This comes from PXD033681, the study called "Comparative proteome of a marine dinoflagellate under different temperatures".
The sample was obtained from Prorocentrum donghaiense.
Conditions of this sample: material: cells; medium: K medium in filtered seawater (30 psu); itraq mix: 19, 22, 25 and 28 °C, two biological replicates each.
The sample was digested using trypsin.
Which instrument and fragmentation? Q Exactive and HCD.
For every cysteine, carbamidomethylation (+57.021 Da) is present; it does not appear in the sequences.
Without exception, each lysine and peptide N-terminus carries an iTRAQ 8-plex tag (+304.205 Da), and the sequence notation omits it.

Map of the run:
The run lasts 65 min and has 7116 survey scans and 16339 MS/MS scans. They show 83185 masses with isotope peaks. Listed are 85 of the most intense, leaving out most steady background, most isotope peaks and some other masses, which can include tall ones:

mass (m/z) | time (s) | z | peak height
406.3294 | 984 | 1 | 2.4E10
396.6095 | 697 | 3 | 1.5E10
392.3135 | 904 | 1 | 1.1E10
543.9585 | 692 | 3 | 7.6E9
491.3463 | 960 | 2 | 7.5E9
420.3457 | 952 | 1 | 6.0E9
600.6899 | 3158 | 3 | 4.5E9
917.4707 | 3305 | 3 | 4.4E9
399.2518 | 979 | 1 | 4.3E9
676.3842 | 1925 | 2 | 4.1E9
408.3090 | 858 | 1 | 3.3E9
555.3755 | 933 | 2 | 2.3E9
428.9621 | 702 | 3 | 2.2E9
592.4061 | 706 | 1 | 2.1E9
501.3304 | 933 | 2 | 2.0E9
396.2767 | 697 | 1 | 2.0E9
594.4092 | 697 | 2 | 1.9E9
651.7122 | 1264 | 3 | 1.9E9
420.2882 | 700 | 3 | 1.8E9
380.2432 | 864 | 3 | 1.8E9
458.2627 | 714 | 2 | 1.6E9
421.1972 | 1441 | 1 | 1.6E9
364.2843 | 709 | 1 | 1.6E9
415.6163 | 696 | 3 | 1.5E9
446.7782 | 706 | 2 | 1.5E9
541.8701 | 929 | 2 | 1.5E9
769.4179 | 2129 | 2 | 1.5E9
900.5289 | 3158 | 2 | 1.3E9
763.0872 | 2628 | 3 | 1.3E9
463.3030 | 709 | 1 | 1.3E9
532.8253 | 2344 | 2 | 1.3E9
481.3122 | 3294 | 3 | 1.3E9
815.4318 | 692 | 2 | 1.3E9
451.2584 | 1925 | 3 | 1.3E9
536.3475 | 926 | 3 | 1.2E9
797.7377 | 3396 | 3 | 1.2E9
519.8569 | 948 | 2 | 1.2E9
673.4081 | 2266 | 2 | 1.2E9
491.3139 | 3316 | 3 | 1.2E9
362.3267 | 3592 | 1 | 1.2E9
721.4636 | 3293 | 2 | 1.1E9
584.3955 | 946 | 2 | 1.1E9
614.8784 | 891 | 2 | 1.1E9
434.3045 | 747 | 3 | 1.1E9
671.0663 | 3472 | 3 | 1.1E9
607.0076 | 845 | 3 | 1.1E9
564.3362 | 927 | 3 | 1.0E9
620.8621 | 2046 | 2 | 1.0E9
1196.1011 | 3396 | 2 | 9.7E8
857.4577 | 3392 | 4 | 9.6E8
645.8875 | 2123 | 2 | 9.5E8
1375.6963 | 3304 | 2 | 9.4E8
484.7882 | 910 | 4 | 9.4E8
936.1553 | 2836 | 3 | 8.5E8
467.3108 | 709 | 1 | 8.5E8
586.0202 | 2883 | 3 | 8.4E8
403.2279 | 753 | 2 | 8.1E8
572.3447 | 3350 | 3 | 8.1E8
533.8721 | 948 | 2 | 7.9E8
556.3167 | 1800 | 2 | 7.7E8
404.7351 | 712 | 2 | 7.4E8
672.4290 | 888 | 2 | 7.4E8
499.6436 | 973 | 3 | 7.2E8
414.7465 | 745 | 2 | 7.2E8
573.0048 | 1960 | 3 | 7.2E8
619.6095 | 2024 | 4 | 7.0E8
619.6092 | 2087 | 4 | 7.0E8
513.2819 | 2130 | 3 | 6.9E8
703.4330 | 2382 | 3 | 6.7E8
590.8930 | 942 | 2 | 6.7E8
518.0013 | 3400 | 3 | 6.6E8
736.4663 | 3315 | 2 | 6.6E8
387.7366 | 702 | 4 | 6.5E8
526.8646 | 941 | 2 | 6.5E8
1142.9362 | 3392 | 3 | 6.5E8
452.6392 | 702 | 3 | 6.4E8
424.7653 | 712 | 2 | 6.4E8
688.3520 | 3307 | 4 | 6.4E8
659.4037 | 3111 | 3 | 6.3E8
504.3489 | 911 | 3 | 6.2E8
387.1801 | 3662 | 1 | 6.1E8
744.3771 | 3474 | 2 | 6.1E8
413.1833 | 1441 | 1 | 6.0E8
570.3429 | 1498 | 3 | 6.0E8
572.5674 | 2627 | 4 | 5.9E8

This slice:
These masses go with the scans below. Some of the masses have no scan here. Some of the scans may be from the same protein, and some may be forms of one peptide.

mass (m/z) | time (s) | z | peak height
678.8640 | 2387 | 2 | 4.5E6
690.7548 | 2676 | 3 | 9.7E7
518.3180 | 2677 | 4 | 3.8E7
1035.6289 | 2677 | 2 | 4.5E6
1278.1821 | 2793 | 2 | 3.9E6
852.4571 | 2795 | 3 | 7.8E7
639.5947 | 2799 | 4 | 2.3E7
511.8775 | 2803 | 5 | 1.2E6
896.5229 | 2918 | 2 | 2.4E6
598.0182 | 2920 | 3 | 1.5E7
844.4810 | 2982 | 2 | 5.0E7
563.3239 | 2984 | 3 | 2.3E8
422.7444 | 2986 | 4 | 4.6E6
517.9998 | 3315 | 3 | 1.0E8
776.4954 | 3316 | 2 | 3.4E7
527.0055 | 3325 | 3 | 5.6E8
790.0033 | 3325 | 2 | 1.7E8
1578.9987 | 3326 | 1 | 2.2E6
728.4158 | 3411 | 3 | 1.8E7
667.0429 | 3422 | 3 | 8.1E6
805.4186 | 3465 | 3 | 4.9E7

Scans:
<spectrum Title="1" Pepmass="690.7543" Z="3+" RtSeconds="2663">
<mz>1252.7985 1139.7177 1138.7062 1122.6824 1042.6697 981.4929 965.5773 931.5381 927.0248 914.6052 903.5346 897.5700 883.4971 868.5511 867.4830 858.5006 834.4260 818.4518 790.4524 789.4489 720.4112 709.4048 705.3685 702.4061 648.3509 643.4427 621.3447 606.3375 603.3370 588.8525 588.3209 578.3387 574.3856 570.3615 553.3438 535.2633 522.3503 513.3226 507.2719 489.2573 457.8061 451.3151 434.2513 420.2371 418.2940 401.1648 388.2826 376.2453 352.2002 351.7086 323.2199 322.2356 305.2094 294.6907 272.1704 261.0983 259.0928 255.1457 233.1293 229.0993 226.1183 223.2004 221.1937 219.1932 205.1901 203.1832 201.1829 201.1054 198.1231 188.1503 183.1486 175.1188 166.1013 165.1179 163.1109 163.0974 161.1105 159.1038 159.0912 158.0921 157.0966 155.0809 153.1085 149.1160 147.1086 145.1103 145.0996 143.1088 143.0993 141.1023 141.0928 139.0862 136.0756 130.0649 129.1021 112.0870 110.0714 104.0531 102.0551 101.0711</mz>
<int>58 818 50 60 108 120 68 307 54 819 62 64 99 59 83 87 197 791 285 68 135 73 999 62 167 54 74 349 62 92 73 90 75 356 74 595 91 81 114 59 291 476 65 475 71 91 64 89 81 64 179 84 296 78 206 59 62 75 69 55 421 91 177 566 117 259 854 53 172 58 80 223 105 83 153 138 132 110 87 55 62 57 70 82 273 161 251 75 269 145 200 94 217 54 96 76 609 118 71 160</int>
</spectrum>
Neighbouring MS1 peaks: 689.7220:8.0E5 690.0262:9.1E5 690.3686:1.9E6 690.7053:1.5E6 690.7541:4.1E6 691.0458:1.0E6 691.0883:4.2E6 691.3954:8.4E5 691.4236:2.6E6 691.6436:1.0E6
Sequence: DDLGLLPQPLKPR
Match probability: 0.99
Could also be: none close
Protein: DUF6815 domain-containing protein (PCOR1329_LOCUS55103, A0ABN9V6D5, Prorocentrum cordatum)
Peaks accounted for:
101.0711,Imm-Q
112.0870,Imm-R-NH3
158.0921,y1-NH3
175.1188,y1
255.1457,y2-NH3
272.1704,y2
305.2094,tag ion
420.2371,b1
457.8061,y5^2
507.2719,a2
513.3226,y6-NH3^2
535.2633,b2
570.3615,y7^2
643.4427,int. PLK
648.3509,b3
705.3685,b4
790.4524,a5
818.4518,b5
868.5511,int. PQPLK
897.5700,y5-NH3
914.6052,y5
931.5381,b6
1042.6697,y6
1122.6824,y7-NH3
1139.7177,y7
1252.7985,y8

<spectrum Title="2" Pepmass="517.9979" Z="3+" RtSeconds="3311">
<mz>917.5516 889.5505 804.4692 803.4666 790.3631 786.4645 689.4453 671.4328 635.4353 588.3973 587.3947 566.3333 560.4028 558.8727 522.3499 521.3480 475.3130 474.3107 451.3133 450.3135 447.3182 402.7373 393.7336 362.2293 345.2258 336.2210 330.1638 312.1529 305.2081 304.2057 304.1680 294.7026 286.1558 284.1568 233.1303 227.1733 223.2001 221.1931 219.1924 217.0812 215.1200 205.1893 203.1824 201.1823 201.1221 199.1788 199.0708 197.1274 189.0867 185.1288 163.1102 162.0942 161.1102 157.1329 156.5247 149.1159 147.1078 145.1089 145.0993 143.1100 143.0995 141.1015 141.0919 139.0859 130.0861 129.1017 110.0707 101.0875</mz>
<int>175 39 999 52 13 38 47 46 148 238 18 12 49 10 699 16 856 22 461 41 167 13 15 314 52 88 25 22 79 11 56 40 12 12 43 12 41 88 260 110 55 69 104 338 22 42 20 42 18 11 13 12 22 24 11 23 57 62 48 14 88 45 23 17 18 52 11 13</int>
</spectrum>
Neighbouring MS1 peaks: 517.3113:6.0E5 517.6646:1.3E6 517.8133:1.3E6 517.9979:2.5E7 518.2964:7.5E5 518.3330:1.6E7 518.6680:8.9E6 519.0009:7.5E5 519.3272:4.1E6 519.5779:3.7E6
Sequence: GLITDLIAK
Match probability: 0.90
Could also be: none close
Protein: a variant or close relative of Uncharacterized protein (PCOR1329_LOCUS28930, A0ABN9SFV2, Prorocentrum cordatum)
Peaks accounted for:
189.0867,int. TD-CO
199.0708,int. TD-H2O
199.1788,int. LI-CO
217.0812,int. TD
227.1733,int. LI
305.2081,tag ion
312.1529,int. ITD-H2O
330.1638,int. ITD
362.2293,b1
447.3182,a2
451.3133,y1
475.3130,b2
522.3499,y2
560.4028,a3
588.3973,b3
635.4353,y3
671.4328,b4-H2O
689.4453,b4
786.4645,b5-H2O
804.4692,b5
917.5516,b6

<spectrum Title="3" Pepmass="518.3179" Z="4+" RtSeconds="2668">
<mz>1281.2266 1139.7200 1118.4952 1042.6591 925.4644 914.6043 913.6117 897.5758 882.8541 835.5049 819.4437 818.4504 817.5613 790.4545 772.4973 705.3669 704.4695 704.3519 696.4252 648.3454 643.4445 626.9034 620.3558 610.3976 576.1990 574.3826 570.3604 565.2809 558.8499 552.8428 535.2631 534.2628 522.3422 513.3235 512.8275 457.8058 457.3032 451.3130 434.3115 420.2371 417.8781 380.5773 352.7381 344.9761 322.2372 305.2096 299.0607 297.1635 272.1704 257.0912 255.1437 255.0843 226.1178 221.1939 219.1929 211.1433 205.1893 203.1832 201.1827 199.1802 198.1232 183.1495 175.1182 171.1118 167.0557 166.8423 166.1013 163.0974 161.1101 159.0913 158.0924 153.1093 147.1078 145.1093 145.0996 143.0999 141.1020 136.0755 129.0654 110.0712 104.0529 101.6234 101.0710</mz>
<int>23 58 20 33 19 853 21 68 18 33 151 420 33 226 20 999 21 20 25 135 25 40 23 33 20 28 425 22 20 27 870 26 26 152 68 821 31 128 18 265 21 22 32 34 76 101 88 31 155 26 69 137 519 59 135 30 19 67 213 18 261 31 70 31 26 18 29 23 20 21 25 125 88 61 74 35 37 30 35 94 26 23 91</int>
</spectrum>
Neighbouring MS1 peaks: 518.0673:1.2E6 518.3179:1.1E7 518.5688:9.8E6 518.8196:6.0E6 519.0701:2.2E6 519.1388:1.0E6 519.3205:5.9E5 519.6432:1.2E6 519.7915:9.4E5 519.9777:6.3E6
Same neutral mass as scan 1, in a different charge state and at about the same time. The peaks in common include scan 1's b5, y1, y2, y5, y5^2, y6, y7 and y7^2.
Sequence: DDLGLLPQPLKPR
Match probability: 0.99
Could also be: none close
Protein: DUF6815 domain-containing protein (PCOR1329_LOCUS55103, A0ABN9V6D5, Prorocentrum cordatum)
Peaks accounted for:
101.0710,Imm-Q
158.0924,y1-NH3
171.1118,int. LG
175.1182,y1
183.1495,int. LP-CO
198.1232,int. PQ-CO
211.1433,int. LP
226.1178,int. PQ
255.1437,y2-NH3
272.1704,y2
305.2096,tag ion
352.7381,y3^2
380.5773,y7^3
420.2371,b1
457.8058,y5^2
513.3235,y6-NH3^2
535.2631,b2
570.3604,y7^2
620.3558,a3
626.9034,y8^2
643.4445,int. PLK
648.3454,b3
704.4695,y3
705.3669,b4
790.4545,a5
818.4504,b5
897.5758,y5-NH3
914.6043,y5
1042.6591,y6
1139.7200,y7

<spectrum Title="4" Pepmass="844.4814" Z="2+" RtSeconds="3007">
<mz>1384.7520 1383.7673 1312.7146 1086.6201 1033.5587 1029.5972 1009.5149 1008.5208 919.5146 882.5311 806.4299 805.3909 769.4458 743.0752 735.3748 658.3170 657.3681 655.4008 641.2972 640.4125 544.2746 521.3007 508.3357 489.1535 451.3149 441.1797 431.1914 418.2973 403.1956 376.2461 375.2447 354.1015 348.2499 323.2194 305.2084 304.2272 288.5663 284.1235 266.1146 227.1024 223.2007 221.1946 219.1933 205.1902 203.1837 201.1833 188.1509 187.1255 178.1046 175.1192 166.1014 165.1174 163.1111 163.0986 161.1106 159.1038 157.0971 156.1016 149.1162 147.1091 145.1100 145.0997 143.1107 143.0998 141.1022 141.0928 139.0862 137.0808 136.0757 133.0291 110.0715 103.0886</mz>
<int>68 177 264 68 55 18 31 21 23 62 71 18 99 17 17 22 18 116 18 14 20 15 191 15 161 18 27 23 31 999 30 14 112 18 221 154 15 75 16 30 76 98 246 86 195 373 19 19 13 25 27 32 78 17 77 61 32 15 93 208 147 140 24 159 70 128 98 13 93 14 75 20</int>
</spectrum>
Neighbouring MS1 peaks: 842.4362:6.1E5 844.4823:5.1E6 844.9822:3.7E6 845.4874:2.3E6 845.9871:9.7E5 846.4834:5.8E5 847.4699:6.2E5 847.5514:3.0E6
Sequence: APEGFLNFGK
Match probability: 0.99
Could also be: none close
Protein: Uncharacterized protein (PCOR1329_LOCUS65739, A0ABN9WEK3, Prorocentrum cordatum)
Peaks accounted for:
284.1235,int. PEG
305.2084,tag ion
348.2499,a1
376.2461,b1
431.1914,int. PEGF
451.3149,y1
508.3357,y2
544.2746,int. PEGFL
655.4008,y3
658.3170,int. PEGFLN
769.4458,y4
806.4299,b5
882.5311,y5
919.5146,b6
1029.5972,y6
1033.5587,b7
1086.6201,y7
1312.7146,y9

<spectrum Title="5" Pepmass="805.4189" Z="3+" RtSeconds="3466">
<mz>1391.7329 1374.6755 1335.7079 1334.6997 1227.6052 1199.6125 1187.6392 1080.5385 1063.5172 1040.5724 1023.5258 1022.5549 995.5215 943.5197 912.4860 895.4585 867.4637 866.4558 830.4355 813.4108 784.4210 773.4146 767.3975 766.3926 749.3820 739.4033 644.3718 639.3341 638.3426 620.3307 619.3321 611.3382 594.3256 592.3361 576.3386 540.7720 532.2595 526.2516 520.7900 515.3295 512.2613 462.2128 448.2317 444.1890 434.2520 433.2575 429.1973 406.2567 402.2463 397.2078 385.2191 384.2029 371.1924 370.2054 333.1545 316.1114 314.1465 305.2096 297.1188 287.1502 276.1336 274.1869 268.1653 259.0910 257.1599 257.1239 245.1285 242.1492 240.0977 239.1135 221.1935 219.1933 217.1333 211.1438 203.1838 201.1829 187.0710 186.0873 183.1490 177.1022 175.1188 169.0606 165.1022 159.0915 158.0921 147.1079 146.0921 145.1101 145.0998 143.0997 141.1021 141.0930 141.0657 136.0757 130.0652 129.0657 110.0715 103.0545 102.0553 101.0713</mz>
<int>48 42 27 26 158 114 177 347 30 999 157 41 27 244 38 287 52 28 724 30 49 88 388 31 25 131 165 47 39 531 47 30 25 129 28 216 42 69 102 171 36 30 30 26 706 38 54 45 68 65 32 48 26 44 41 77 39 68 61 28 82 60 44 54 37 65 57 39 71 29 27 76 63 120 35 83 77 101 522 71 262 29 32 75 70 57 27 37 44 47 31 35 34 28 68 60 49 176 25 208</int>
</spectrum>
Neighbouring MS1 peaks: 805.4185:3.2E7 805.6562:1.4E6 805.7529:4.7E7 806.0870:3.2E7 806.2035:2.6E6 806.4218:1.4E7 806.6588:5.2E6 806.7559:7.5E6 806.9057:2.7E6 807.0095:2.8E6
Sequence: EWFQQGFFPIGEELQVR
Match probability: 0.99
Could also be: none close
Protein: GYF domain-containing protein (PCOR1329_LOCUS21535, A0ABN9RP15, Prorocentrum cordatum)
Peaks accounted for:
101.0713,Imm-Q
102.0553,Imm-E
158.0921,y1-NH3
159.0915,Imm-W
169.0606,int. GE-H2O
175.1188,y1
183.1490,int. PI-CO
186.0873,int. QG
187.0710,int. GE
211.1438,int. PI
217.1333,int. FP-CO
242.1492,int. LQ
245.1285,int. FP
257.1239,int. QQ
257.1599,y2-NH3
259.0910,int. EE
268.1653,int. PIG
274.1869,y2
276.1336,int. FQ
305.2096,tag ion
314.1465,int. QQG
316.1114,int. GEE
333.1545,int. QGF
371.1924,int. ELQ
385.2191,y3-NH3
397.2078,int. PIGE
402.2463,y3
406.2567,a1
429.1973,int. IGEE
434.2520,b1
462.2128,int. WFQ
515.3295,y4
520.7900,y9^2
526.2516,int. PIGEE
592.3361,a2
594.3256,y10^2
620.3307,b2
639.3341,int. PIGEEL
644.3718,y5
739.4033,a3
767.3975,b3
773.4146,y6
813.4108,y7-NH3
830.4355,y7
867.4637,a4
895.4585,b4
943.5197,y8
995.5215,a5
1022.5549,y9-H2O
1023.5258,b5
1040.5724,y9
1063.5172,b6-NH3
1080.5385,b6
1187.6392,y10
1199.6125,a7
1227.6052,b7
1334.6997,y11
1335.7079,y11+i
1374.6755,b8
1391.7329,y12

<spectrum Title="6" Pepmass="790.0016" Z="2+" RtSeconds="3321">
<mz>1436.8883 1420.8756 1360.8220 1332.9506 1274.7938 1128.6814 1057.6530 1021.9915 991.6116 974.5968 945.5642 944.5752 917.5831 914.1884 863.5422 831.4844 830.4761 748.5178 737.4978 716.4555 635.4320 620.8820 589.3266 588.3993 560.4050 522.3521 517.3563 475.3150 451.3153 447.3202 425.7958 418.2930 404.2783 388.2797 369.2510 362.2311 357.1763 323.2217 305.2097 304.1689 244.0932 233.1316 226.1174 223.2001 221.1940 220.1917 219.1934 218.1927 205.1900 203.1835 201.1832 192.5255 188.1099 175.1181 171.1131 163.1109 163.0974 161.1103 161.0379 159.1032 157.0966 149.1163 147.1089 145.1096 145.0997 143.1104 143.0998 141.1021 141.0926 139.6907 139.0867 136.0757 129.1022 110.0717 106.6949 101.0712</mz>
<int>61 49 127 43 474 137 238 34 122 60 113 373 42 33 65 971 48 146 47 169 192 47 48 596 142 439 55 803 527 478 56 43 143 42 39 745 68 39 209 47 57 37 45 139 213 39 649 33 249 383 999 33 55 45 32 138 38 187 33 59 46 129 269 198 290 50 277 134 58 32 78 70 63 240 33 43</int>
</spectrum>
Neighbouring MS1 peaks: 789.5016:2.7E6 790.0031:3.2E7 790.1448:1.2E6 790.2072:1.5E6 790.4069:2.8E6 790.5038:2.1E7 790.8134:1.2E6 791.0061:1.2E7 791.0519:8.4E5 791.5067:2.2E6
Sequence: GLIQDLIAK
Match probability: 0.99
Could also be: none close
Protein: Uncharacterized protein (PCOR1329_LOCUS28930, A0ABN9SFV2, Prorocentrum cordatum)
Peaks accounted for:
101.0712,Imm-Q
244.0932,int. QD
305.2097,tag ion
357.1763,int. IQD
362.2311,b1
447.3202,a2
451.3153,y1
475.3150,b2
522.3521,y2
560.4050,a3
588.3993,b3
635.4320,y3
716.4555,b4
748.5178,y4
831.4844,b5
863.5422,y5
944.5752,b6
991.6116,y6
1057.6530,b7
1128.6814,b8

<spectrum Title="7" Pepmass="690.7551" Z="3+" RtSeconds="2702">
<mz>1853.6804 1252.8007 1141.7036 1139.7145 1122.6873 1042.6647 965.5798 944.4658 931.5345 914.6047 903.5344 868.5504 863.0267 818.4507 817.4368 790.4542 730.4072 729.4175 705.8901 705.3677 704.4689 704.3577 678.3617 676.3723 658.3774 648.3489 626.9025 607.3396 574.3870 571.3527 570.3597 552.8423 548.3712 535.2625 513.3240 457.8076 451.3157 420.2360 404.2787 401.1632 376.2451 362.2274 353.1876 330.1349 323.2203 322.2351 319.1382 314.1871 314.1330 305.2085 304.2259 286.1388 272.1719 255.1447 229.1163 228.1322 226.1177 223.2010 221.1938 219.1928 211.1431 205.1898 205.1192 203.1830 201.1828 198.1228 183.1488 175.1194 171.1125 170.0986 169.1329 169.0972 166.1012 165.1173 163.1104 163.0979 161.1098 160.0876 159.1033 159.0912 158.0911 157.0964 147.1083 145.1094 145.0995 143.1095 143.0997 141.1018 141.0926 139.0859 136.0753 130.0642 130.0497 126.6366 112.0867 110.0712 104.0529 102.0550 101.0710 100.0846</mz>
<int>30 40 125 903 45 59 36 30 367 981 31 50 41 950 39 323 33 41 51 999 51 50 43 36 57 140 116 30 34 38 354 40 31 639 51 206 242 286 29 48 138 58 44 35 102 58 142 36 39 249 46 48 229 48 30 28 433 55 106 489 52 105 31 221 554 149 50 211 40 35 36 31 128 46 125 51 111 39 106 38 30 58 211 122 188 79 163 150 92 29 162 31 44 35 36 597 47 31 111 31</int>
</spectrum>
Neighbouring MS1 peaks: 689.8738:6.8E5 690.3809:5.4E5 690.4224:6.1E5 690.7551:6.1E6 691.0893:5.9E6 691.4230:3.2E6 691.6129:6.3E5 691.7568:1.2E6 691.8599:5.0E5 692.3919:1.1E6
Same neutral mass as scan 3, in a different charge state. Shared peaks include that scan's y2, y3, y5, y5^2, y6, y7, y7^2 and y8^2.
Sequence: DDLGLLPQPLKPR
Match probability: 0.99
Could also be: none close
Protein: DUF6815 domain-containing protein (PCOR1329_LOCUS55103, A0ABN9V6D5, Prorocentrum cordatum)
Peaks accounted for:
101.0710,Imm-Q
112.0867,Imm-R-NH3
158.0911,y1-NH3
171.1125,int. LG
175.1194,y1
183.1488,int. LP-CO
198.1228,int. PQ-CO
211.1431,int. LP
226.1177,int. PQ
229.1163,int. DL
255.1447,y2-NH3
272.1719,y2
286.1388,int. DLG
305.2085,tag ion
420.2360,b1
457.8076,y5^2
513.3240,y6-NH3^2
535.2625,b2
570.3597,y7^2
626.9025,y8^2
648.3489,b3
704.4689,y3
705.3677,b4
790.4542,a5
818.4507,b5
868.5504,int. PQPLK
914.6047,y5
931.5345,b6
1042.6647,y6
1122.6873,y7-NH3
1139.7145,y7
1252.8007,y8

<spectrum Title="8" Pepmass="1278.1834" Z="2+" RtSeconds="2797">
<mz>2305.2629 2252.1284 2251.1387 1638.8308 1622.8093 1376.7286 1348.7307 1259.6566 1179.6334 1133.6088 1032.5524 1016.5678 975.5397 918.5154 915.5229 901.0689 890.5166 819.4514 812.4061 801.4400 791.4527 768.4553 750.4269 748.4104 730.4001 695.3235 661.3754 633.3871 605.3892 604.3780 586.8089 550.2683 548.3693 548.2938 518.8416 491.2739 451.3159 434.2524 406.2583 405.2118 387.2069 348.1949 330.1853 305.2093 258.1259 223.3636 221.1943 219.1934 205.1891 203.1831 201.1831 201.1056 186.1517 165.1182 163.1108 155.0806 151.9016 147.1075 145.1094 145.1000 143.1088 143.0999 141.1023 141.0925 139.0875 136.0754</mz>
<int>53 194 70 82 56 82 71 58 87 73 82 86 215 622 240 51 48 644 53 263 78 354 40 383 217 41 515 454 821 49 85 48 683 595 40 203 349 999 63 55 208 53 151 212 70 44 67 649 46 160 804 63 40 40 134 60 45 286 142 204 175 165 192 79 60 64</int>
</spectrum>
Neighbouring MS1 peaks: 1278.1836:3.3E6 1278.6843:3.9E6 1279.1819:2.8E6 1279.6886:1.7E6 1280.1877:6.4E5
Sequence: EGGISAVGGTGSVYTFYGPK
Match probability: 0.99
Could also be: none close
Protein: DUF6815 domain-containing protein (PCOR1329_LOCUS55103, A0ABN9V6D5, Prorocentrum cordatum)
Peaks accounted for:
136.0754,Imm-Y
155.0806,int. GP
305.2093,tag ion
406.2583,a1
434.2524,b1
451.3159,y1
491.2739,b2
548.2938,b3
548.3693,y2
605.3892,y3
633.3871,a4
661.3754,b4
730.4001,b5-H2O
748.4104,b5
768.4553,y4
791.4527,a6
801.4400,b6-H2O
819.4514,b6
890.5166,a7
915.5229,y5
918.5154,b7
975.5397,b8
1016.5678,y6
1032.5524,b9
1133.6088,b10
1179.6334,y7
1259.6566,b12-H2O
1348.7307,a13
1376.7286,b13
1622.8093,b15-H2O

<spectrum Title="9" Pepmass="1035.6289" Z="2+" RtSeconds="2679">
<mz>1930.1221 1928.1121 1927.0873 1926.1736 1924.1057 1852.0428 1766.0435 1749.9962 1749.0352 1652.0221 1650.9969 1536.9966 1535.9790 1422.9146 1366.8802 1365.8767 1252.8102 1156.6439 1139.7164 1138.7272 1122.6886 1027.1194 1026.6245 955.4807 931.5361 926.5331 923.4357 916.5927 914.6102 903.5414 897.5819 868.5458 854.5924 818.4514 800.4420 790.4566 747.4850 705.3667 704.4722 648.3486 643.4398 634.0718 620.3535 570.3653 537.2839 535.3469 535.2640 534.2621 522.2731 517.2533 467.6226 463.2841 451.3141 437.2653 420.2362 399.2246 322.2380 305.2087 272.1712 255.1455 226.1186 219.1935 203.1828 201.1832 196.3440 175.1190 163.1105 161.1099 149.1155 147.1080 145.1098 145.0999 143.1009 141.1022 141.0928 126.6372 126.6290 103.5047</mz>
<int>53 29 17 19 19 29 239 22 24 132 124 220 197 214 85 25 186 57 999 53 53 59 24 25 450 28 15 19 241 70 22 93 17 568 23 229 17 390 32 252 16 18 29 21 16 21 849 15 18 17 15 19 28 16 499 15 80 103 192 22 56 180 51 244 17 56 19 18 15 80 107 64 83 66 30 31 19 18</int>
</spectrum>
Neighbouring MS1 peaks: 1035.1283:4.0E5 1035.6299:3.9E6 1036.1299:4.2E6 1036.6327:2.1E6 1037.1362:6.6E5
The same neutral mass as scan 7, in a different charge state and at about the same time. Shared peaks include scan 7's b6, y1, y2, y3, y5, y7, y7^2 and y8.
Sequence: DDLGLLPQPLKPR
Match probability: 0.99
Could also be: none close
Protein: DUF6815 domain-containing protein (PCOR1329_LOCUS55103, A0ABN9V6D5, Prorocentrum cordatum)
Peaks accounted for:
175.1190,y1
226.1186,int. PQ
255.1455,y2-NH3
272.1712,y2
305.2087,tag ion
399.2246,int. DLGL
420.2362,b1
517.2533,b2-H2O
535.2640,b2
570.3653,y7^2
620.3535,a3
643.4398,int. PLK
648.3486,b3
704.4722,y3
705.3667,b4
790.4566,a5
800.4420,b5-H2O
818.4514,b5
897.5819,y5-NH3
903.5414,a6
914.6102,y5
931.5361,b6
1026.6245,prec-H2O^2
1027.1194,prec-NH3^2
1122.6886,y7-NH3
1139.7164,y7
1156.6439,b8
1252.8102,y8
1365.8767,y9
1422.9146,y10
1535.9790,y11
1650.9969,y12

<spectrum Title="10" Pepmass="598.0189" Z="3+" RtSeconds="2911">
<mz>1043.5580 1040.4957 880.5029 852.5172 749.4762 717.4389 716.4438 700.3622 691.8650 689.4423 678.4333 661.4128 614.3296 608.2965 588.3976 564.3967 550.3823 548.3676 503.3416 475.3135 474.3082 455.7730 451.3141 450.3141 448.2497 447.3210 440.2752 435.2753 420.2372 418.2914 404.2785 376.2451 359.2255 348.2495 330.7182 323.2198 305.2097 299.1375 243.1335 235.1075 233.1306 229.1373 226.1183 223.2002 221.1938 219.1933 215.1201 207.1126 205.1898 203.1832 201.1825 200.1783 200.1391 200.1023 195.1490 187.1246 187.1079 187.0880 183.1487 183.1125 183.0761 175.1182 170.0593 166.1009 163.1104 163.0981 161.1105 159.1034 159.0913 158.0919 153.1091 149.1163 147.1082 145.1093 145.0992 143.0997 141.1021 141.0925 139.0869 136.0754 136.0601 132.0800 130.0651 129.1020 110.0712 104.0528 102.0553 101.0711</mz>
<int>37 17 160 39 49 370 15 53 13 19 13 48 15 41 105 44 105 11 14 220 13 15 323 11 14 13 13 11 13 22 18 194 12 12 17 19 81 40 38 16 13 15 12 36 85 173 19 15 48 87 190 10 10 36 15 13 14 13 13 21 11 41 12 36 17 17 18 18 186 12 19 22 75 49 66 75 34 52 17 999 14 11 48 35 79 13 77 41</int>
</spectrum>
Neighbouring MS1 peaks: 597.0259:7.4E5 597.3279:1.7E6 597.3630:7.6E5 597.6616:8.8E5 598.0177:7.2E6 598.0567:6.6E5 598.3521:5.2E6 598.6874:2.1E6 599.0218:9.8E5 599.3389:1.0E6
Sequence: AVLEYYAQVK
Match probability: 0.99
Could also be: none close
Protein: Uncharacterized protein (PCOR1329_LOCUS28930, A0ABN9SFV2, Prorocentrum cordatum)
Peaks accounted for:
101.0711,Imm-Q
102.0553,Imm-E
136.0754,Imm-Y
200.1023,int. AQ
207.1126,int. YA-CO
235.1075,int. YA
243.1335,int. LE
305.2097,tag ion
348.2495,a1
376.2451,b1
447.3210,a2
451.3141,y1
475.3135,b2
550.3823,y2
588.3976,b3
661.4128,y3-NH3
678.4333,y3
689.4423,a4
717.4389,b4
749.4762,y4
880.5029,b5
1043.5580,b6

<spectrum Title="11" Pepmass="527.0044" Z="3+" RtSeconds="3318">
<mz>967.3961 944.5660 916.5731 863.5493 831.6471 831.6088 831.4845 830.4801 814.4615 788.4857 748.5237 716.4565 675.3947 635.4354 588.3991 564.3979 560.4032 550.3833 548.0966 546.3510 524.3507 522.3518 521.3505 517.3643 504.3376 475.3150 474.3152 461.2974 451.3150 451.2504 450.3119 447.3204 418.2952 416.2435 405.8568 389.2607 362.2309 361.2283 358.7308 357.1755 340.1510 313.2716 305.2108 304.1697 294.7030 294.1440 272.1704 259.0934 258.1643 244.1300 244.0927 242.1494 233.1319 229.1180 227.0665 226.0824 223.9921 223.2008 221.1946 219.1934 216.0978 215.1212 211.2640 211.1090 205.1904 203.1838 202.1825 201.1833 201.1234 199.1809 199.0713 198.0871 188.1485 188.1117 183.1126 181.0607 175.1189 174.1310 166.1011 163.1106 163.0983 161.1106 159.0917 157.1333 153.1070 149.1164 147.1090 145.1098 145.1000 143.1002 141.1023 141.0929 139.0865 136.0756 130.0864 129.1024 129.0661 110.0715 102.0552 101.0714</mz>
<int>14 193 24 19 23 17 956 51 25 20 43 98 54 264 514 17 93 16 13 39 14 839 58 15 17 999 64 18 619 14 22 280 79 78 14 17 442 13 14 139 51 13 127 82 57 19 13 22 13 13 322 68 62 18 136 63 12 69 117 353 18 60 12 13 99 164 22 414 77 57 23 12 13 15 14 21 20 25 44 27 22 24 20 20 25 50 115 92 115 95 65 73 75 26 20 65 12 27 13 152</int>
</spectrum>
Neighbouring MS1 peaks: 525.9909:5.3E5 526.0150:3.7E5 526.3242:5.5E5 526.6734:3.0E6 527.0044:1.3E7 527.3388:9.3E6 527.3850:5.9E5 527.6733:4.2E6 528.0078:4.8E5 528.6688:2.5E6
Same neutral mass as scan 6, in a different charge state and at about the same time. The peaks in common include scan 6's b4, b5, b6, y1, y2, y3, y4 and y5.
Sequence: GLIQDLIAK
Match probability: 0.99
Could also be: none close
Protein: Uncharacterized protein (PCOR1329_LOCUS28930, A0ABN9SFV2, Prorocentrum cordatum)
Peaks accounted for:
101.0714,Imm-Q
201.1234,int. DL-CO
216.0978,int. QD-CO
229.1180,int. DL
242.1494,int. IQ
244.0927,int. QD
305.2108,tag ion
357.1755,int. IQD
362.2309,b1
447.3204,a2
451.3150,y1
475.3150,b2
504.3376,y2-H2O
522.3518,y2
560.4032,a3
588.3991,b3
635.4354,y3
716.4565,b4
748.5237,y4
814.4615,b5-NH3
831.4845,b5
863.5493,y5
916.5731,a6
944.5660,b6

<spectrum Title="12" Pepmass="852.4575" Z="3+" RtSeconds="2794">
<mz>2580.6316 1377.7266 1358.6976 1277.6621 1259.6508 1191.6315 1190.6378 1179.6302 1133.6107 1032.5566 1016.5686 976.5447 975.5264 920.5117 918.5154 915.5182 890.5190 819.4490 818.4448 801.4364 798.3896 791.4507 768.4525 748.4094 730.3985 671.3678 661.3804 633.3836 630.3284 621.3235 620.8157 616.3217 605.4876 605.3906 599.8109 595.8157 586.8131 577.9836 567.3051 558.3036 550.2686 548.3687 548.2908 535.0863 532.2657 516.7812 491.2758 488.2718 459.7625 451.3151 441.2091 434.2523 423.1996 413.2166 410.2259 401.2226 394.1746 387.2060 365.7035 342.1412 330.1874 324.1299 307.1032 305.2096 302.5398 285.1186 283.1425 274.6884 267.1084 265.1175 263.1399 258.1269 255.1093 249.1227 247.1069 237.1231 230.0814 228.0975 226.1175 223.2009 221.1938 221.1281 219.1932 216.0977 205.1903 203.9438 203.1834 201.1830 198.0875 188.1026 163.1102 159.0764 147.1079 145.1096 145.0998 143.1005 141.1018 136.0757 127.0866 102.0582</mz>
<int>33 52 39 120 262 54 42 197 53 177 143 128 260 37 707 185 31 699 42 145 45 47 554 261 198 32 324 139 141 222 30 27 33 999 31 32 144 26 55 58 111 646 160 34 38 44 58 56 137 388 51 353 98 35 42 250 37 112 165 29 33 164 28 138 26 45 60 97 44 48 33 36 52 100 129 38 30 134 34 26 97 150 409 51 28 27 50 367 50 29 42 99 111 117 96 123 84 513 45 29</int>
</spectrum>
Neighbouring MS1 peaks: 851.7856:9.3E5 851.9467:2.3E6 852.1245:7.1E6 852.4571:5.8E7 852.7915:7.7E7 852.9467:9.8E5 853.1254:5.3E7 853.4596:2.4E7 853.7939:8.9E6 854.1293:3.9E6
Same neutral mass as scan 8, at another charge and at about the same time. The peaks in common include scan 8's b10, y1, y2, y3, y4, y5, y6 and y7.
Sequence: EGGISAVGGTGSVYTFYGPK
Match probability: 0.99
Could also be: none close
Protein: DUF6815 domain-containing protein (PCOR1329_LOCUS55103, A0ABN9V6D5, Prorocentrum cordatum)
Peaks accounted for:
136.0757,Imm-Y
159.0764,int. SA
198.0875,int. GGT-H2O
216.0977,int. GGT
221.1281,int. TF-CO
237.1231,int. YT-CO
247.1069,int. YT-H2O
249.1227,int. TF
263.1399,int. VY
265.1175,int. YT
274.6884,y2^2
305.2096,tag ion
434.2523,b1
451.3151,y1
491.2758,b2
548.2908,b3
548.3687,y2
605.3906,y3
633.3836,a4
661.3804,b4
730.3985,b5-H2O
748.4094,b5
768.4525,y4
791.4507,a6
801.4364,b6-H2O
819.4490,b6
890.5190,a7
915.5182,y5
918.5154,b7
975.5264,b8
1016.5686,y6
1032.5566,b9
1133.6107,b10
1179.6302,y7
1190.6378,b11
1191.6315,b11+i
1259.6508,b12-H2O
1277.6621,b12

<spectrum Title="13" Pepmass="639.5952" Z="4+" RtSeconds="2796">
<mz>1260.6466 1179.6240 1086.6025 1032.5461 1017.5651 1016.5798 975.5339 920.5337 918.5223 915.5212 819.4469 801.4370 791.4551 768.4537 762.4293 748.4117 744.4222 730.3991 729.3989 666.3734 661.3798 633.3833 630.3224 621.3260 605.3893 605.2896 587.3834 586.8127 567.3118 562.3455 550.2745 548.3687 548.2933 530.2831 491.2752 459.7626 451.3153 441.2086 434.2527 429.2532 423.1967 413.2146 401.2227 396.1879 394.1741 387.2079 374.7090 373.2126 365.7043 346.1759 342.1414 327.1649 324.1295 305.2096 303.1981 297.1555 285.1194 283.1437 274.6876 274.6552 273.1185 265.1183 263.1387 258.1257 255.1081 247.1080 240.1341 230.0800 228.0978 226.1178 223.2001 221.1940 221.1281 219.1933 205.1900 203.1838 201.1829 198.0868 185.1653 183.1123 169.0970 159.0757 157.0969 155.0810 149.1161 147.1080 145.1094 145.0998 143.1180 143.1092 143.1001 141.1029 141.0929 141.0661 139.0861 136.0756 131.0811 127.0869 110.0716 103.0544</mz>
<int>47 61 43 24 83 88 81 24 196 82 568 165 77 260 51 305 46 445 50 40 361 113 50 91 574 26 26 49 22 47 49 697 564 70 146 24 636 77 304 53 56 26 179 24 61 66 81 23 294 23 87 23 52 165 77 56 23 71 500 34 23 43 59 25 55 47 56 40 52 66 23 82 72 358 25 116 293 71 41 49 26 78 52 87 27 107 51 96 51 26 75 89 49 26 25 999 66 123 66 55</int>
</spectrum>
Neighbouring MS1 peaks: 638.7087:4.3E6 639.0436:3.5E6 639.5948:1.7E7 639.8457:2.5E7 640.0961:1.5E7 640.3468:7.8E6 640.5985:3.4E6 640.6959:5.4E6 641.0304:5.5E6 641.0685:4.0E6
Same neutral mass as scan 8, in a different charge state and at about the same time. The peaks in common include that scan's b9, y1, y2, y3, y4, y5, y6 and y7.
Sequence: EGGISAVGGTGSVYTFYGPK
Match probability: 0.99
Could also be: none close
Protein: DUF6815 domain-containing protein (PCOR1329_LOCUS55103, A0ABN9V6D5, Prorocentrum cordatum)
Peaks accounted for:
127.0869,int. GP-CO
131.0811,int. SA-CO
136.0756,Imm-Y
141.0661,int. SA-H2O
155.0810,int. GP
157.0969,int. VG
159.0757,int. SA
247.1080,int. YT-H2O
263.1387,int. VY
265.1183,int. YT
273.1185,int. GGTG
274.6876,y2^2
303.1981,y3^2
305.2096,tag ion
434.2527,b1
451.3153,y1
491.2752,b2
530.2831,b3-H2O
548.2933,b3
548.3687,y2
605.3893,y3
633.3833,a4
661.3798,b4
730.3991,b5-H2O
748.4117,b5
768.4537,y4
791.4551,a6
801.4370,b6-H2O
819.4469,b6
915.5212,y5
918.5223,b7
975.5339,b8
1016.5798,y6
1032.5461,b9
1179.6240,y7

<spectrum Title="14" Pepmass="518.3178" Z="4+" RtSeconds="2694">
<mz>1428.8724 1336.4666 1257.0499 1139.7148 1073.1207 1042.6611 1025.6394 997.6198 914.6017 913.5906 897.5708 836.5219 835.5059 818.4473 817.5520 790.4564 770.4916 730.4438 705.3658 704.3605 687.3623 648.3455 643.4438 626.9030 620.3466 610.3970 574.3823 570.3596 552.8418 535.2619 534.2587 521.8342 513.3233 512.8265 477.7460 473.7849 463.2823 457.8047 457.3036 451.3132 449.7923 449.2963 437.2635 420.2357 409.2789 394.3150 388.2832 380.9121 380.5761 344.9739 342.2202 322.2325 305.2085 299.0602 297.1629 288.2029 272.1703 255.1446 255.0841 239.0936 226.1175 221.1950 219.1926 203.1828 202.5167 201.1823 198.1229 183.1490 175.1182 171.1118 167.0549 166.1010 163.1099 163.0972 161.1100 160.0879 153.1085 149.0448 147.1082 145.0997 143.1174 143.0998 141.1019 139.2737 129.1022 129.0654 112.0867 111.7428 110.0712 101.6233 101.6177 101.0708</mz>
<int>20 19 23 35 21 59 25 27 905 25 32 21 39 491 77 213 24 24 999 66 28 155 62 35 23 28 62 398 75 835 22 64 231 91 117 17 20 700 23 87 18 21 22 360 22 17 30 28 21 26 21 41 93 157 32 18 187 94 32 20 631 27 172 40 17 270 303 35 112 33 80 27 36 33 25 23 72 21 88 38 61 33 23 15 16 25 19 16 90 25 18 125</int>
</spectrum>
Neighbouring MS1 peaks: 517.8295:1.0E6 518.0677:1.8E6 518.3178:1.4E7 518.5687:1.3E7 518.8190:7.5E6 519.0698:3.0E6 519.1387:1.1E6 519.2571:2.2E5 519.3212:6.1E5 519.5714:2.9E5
Same precursor as scan 3 and at about the same time. Shared peaks include that scan's y2, y5, y5^2, y6, y7, y7^2, y7^3 and y8^2.
Sequence: DDLGLLPQPLKPR
Match probability: 0.99
Could also be: none close
Protein: DUF6815 domain-containing protein (PCOR1329_LOCUS55103, A0ABN9V6D5, Prorocentrum cordatum)
Peaks accounted for:
101.0708,Imm-Q
112.0867,Imm-R-NH3
143.1174,int. LG-CO
171.1118,int. LG
175.1182,y1
198.1229,int. PQ-CO
226.1175,int. PQ
255.1446,y2-NH3
272.1703,y2
305.2085,tag ion
380.5761,y7^3
380.9121,y7^3+i
409.2789,y4^2
420.2357,b1
449.2963,y5-NH3^2
457.8047,y5^2
513.3233,y6-NH3^2
521.8342,y6^2
535.2619,b2
570.3596,y7^2
620.3466,a3
626.9030,y8^2
643.4438,int. PLK
648.3455,b3
687.3623,b4-H2O
705.3658,b4
790.4564,a5
817.5520,y4
818.4473,b5
897.5708,y5-NH3
914.6017,y5
1025.6394,y6-NH3
1042.6611,y6
1139.7148,y7

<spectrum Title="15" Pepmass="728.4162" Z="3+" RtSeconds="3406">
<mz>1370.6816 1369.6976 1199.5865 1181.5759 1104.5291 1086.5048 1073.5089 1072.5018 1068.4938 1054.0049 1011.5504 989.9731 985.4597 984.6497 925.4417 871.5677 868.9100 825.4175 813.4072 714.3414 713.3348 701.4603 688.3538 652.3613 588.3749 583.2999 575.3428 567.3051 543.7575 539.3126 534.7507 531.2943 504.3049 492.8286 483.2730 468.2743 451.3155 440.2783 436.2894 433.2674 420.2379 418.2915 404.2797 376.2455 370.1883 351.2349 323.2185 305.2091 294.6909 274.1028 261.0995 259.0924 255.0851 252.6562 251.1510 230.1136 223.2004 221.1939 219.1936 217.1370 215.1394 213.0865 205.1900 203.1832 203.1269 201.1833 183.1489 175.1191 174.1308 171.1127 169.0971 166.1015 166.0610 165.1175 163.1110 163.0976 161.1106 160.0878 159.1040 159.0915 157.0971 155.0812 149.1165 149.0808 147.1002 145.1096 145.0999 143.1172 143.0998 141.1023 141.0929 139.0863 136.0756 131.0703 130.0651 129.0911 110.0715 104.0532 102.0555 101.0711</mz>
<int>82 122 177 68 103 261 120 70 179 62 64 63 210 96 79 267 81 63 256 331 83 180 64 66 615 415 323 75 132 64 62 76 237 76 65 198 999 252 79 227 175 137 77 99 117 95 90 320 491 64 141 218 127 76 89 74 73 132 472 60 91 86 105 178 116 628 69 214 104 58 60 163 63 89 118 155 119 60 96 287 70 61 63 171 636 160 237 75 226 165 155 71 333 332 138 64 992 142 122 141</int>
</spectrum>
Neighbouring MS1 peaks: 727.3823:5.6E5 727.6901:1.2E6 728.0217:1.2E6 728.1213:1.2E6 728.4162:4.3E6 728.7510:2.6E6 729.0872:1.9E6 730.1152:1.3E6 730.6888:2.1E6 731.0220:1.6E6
Sequence: YN[Deamidated]MVGDTLIGIIHK
Match probability: 0.60
Could also be: YN[Deamidated]MVGDTLLGIIHK - 0.35
I/L variants: identical fragment masses.
Protein: DUF6815 domain-containing protein (PCOR1329_LOCUS55103, A0ABN9V6D5, Prorocentrum cordatum)
Peaks accounted for, taking the likeliest candidate:
104.0532,Imm-M
110.0715,Imm-H
136.0756,Imm-Y
274.1028,int. GDT
294.6909,y2^2
305.2091,tag ion
351.2349,y3^2
436.2894,y5^2
440.2783,a1
451.3155,y1
468.2743,b1
492.8286,y6^2
583.2999,b2
588.3749,y2
701.4603,y3
714.3414,b3
813.4072,b4
871.5677,y5
984.6497,y6
985.4597,b6
1068.4938,b7-H2O
1086.5048,b7
1181.5759,b8-H2O
1199.5865,b8
1369.6976,b10

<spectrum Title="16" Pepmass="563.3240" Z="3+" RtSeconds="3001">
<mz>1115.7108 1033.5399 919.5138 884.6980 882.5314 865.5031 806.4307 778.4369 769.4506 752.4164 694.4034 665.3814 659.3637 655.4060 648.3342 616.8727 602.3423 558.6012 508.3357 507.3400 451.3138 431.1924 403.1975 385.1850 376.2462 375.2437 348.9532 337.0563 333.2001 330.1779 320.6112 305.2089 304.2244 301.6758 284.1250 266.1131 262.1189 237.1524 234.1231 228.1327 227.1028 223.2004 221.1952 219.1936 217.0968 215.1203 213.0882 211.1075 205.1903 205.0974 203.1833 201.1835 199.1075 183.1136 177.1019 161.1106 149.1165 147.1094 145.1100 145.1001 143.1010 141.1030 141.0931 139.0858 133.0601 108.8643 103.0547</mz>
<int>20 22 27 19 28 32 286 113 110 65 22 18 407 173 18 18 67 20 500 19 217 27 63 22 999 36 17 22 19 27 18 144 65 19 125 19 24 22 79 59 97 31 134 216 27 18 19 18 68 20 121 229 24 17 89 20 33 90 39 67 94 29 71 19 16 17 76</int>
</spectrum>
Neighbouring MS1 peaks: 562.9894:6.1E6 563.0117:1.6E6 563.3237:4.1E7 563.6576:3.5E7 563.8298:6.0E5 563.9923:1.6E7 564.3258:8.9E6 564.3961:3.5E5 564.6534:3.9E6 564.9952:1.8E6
The same neutral mass as scan 4, at another charge and at about the same time. The peaks in common include scan 4's b1, b5, b6, y1, y2, y3, y4 and y5.
Sequence: APEGFLNFGK
Match probability: 0.99
Could also be: none close
Protein: Uncharacterized protein (PCOR1329_LOCUS65739, A0ABN9WEK3, Prorocentrum cordatum)
Peaks accounted for:
177.1019,int. GF-CO
199.1075,int. PE-CO
205.0974,int. GF
227.1028,int. PE
228.1327,int. LN
234.1231,int. NF-CO
262.1189,int. NF
266.1131,int. PEG-H2O
284.1250,int. PEG
305.2089,tag ion
376.2462,b1
431.1924,int. PEGF
451.3138,y1
508.3357,y2
602.3423,b3
655.4060,y3
659.3637,b4
752.4164,y4-NH3
769.4506,y4
778.4369,a5
806.4307,b5
865.5031,y5-NH3
882.5314,y5
919.5138,b6

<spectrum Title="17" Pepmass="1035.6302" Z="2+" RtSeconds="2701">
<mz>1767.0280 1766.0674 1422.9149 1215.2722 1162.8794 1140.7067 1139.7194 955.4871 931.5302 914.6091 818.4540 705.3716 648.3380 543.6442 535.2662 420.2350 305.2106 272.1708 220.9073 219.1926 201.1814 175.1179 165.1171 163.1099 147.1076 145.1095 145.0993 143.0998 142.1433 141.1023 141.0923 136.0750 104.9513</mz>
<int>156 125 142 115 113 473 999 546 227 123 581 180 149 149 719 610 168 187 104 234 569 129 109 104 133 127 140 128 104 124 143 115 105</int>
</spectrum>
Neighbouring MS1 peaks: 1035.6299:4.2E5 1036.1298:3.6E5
Same neutral mass as scan 7, in a different charge state and at about the same time. Recurring here: scan 7's b3, b4, b5, b6, y1, y2, y5 and y7.
Sequence: DDLGLLPQPLKPR
Match probability: 0.99
Could also be: none close
Protein: DUF6815 domain-containing protein (PCOR1329_LOCUS55103, A0ABN9V6D5, Prorocentrum cordatum)
Peaks accounted for:
175.1179,y1
272.1708,y2
305.2106,tag ion
420.2350,b1
535.2662,b2
648.3380,b3
705.3716,b4
818.4540,b5
914.6091,y5
931.5302,b6
1139.7194,y7
1422.9149,y10

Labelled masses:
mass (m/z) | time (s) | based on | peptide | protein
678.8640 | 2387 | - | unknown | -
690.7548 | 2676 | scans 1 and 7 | DDLGLLPQPLKPR | DUF6815 domain-containing protein (A0ABN9V6D5)
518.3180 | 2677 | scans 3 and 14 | DDLGLLPQPLKPR | DUF6815 domain-containing protein (A0ABN9V6D5)
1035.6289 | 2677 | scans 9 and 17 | DDLGLLPQPLKPR | DUF6815 domain-containing protein (A0ABN9V6D5)
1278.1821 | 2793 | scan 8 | EGGISAVGGTGSVYTFYGPK | DUF6815 domain-containing protein (A0ABN9V6D5)
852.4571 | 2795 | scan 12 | EGGISAVGGTGSVYTFYGPK | DUF6815 domain-containing protein (A0ABN9V6D5)
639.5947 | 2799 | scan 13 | EGGISAVGGTGSVYTFYGPK | DUF6815 domain-containing protein (A0ABN9V6D5)
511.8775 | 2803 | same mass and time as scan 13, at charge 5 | EGGISAVGGTGSVYTFYGPK | DUF6815 domain-containing protein (A0ABN9V6D5)
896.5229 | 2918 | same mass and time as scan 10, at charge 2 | AVLEYYAQVK | Uncharacterized protein (A0ABN9SFV2)
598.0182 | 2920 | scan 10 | AVLEYYAQVK | Uncharacterized protein (A0ABN9SFV2)
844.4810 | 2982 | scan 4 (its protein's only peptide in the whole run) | APEGFLNFGK | Uncharacterized protein (A0ABN9WEK3) (rests on one peptide)
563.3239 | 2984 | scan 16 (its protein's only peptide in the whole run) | APEGFLNFGK | Uncharacterized protein (A0ABN9WEK3) (rests on one peptide)
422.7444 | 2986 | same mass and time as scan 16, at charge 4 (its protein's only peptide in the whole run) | APEGFLNFGK | Uncharacterized protein (A0ABN9WEK3) (rests on one peptide)
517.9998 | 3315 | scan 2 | GLITDLIAK | a variant or close relative of Uncharacterized protein (A0ABN9SFV2)
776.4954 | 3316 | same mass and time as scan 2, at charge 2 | GLITDLIAK | a variant or close relative of Uncharacterized protein (A0ABN9SFV2)
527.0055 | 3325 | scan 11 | GLIQDLIAK | Uncharacterized protein (A0ABN9SFV2)
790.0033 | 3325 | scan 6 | GLIQDLIAK | Uncharacterized protein (A0ABN9SFV2)
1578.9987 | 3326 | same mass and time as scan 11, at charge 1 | GLIQDLIAK | Uncharacterized protein (A0ABN9SFV2)
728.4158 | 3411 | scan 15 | YN[Deamidated]MVGDTLIGIIHK (I or L uncertain) | DUF6815 domain-containing protein (A0ABN9V6D5)
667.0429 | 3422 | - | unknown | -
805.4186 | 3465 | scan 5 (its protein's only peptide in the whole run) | EWFQQGFFPIGEELQVR | GYF domain-containing protein (A0ABN9RP15) (rests on one peptide)

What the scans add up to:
- Scans 1, 3, 7, 8, 9, 12, 13, 14, 15 and 17: 3 peptides of DUF6815 domain-containing protein (PCOR1329_LOCUS55103, A0ABN9V6D5, Prorocentrum cordatum). These scans cover residues 134-146, 419-438 and 871-884 of its 1064 residues.
- Scans 2, 6, 10 and 11: 3 peptides of Uncharacterized protein (PCOR1329_LOCUS28930, A0ABN9SFV2, Prorocentrum cordatum) or of its close relatives.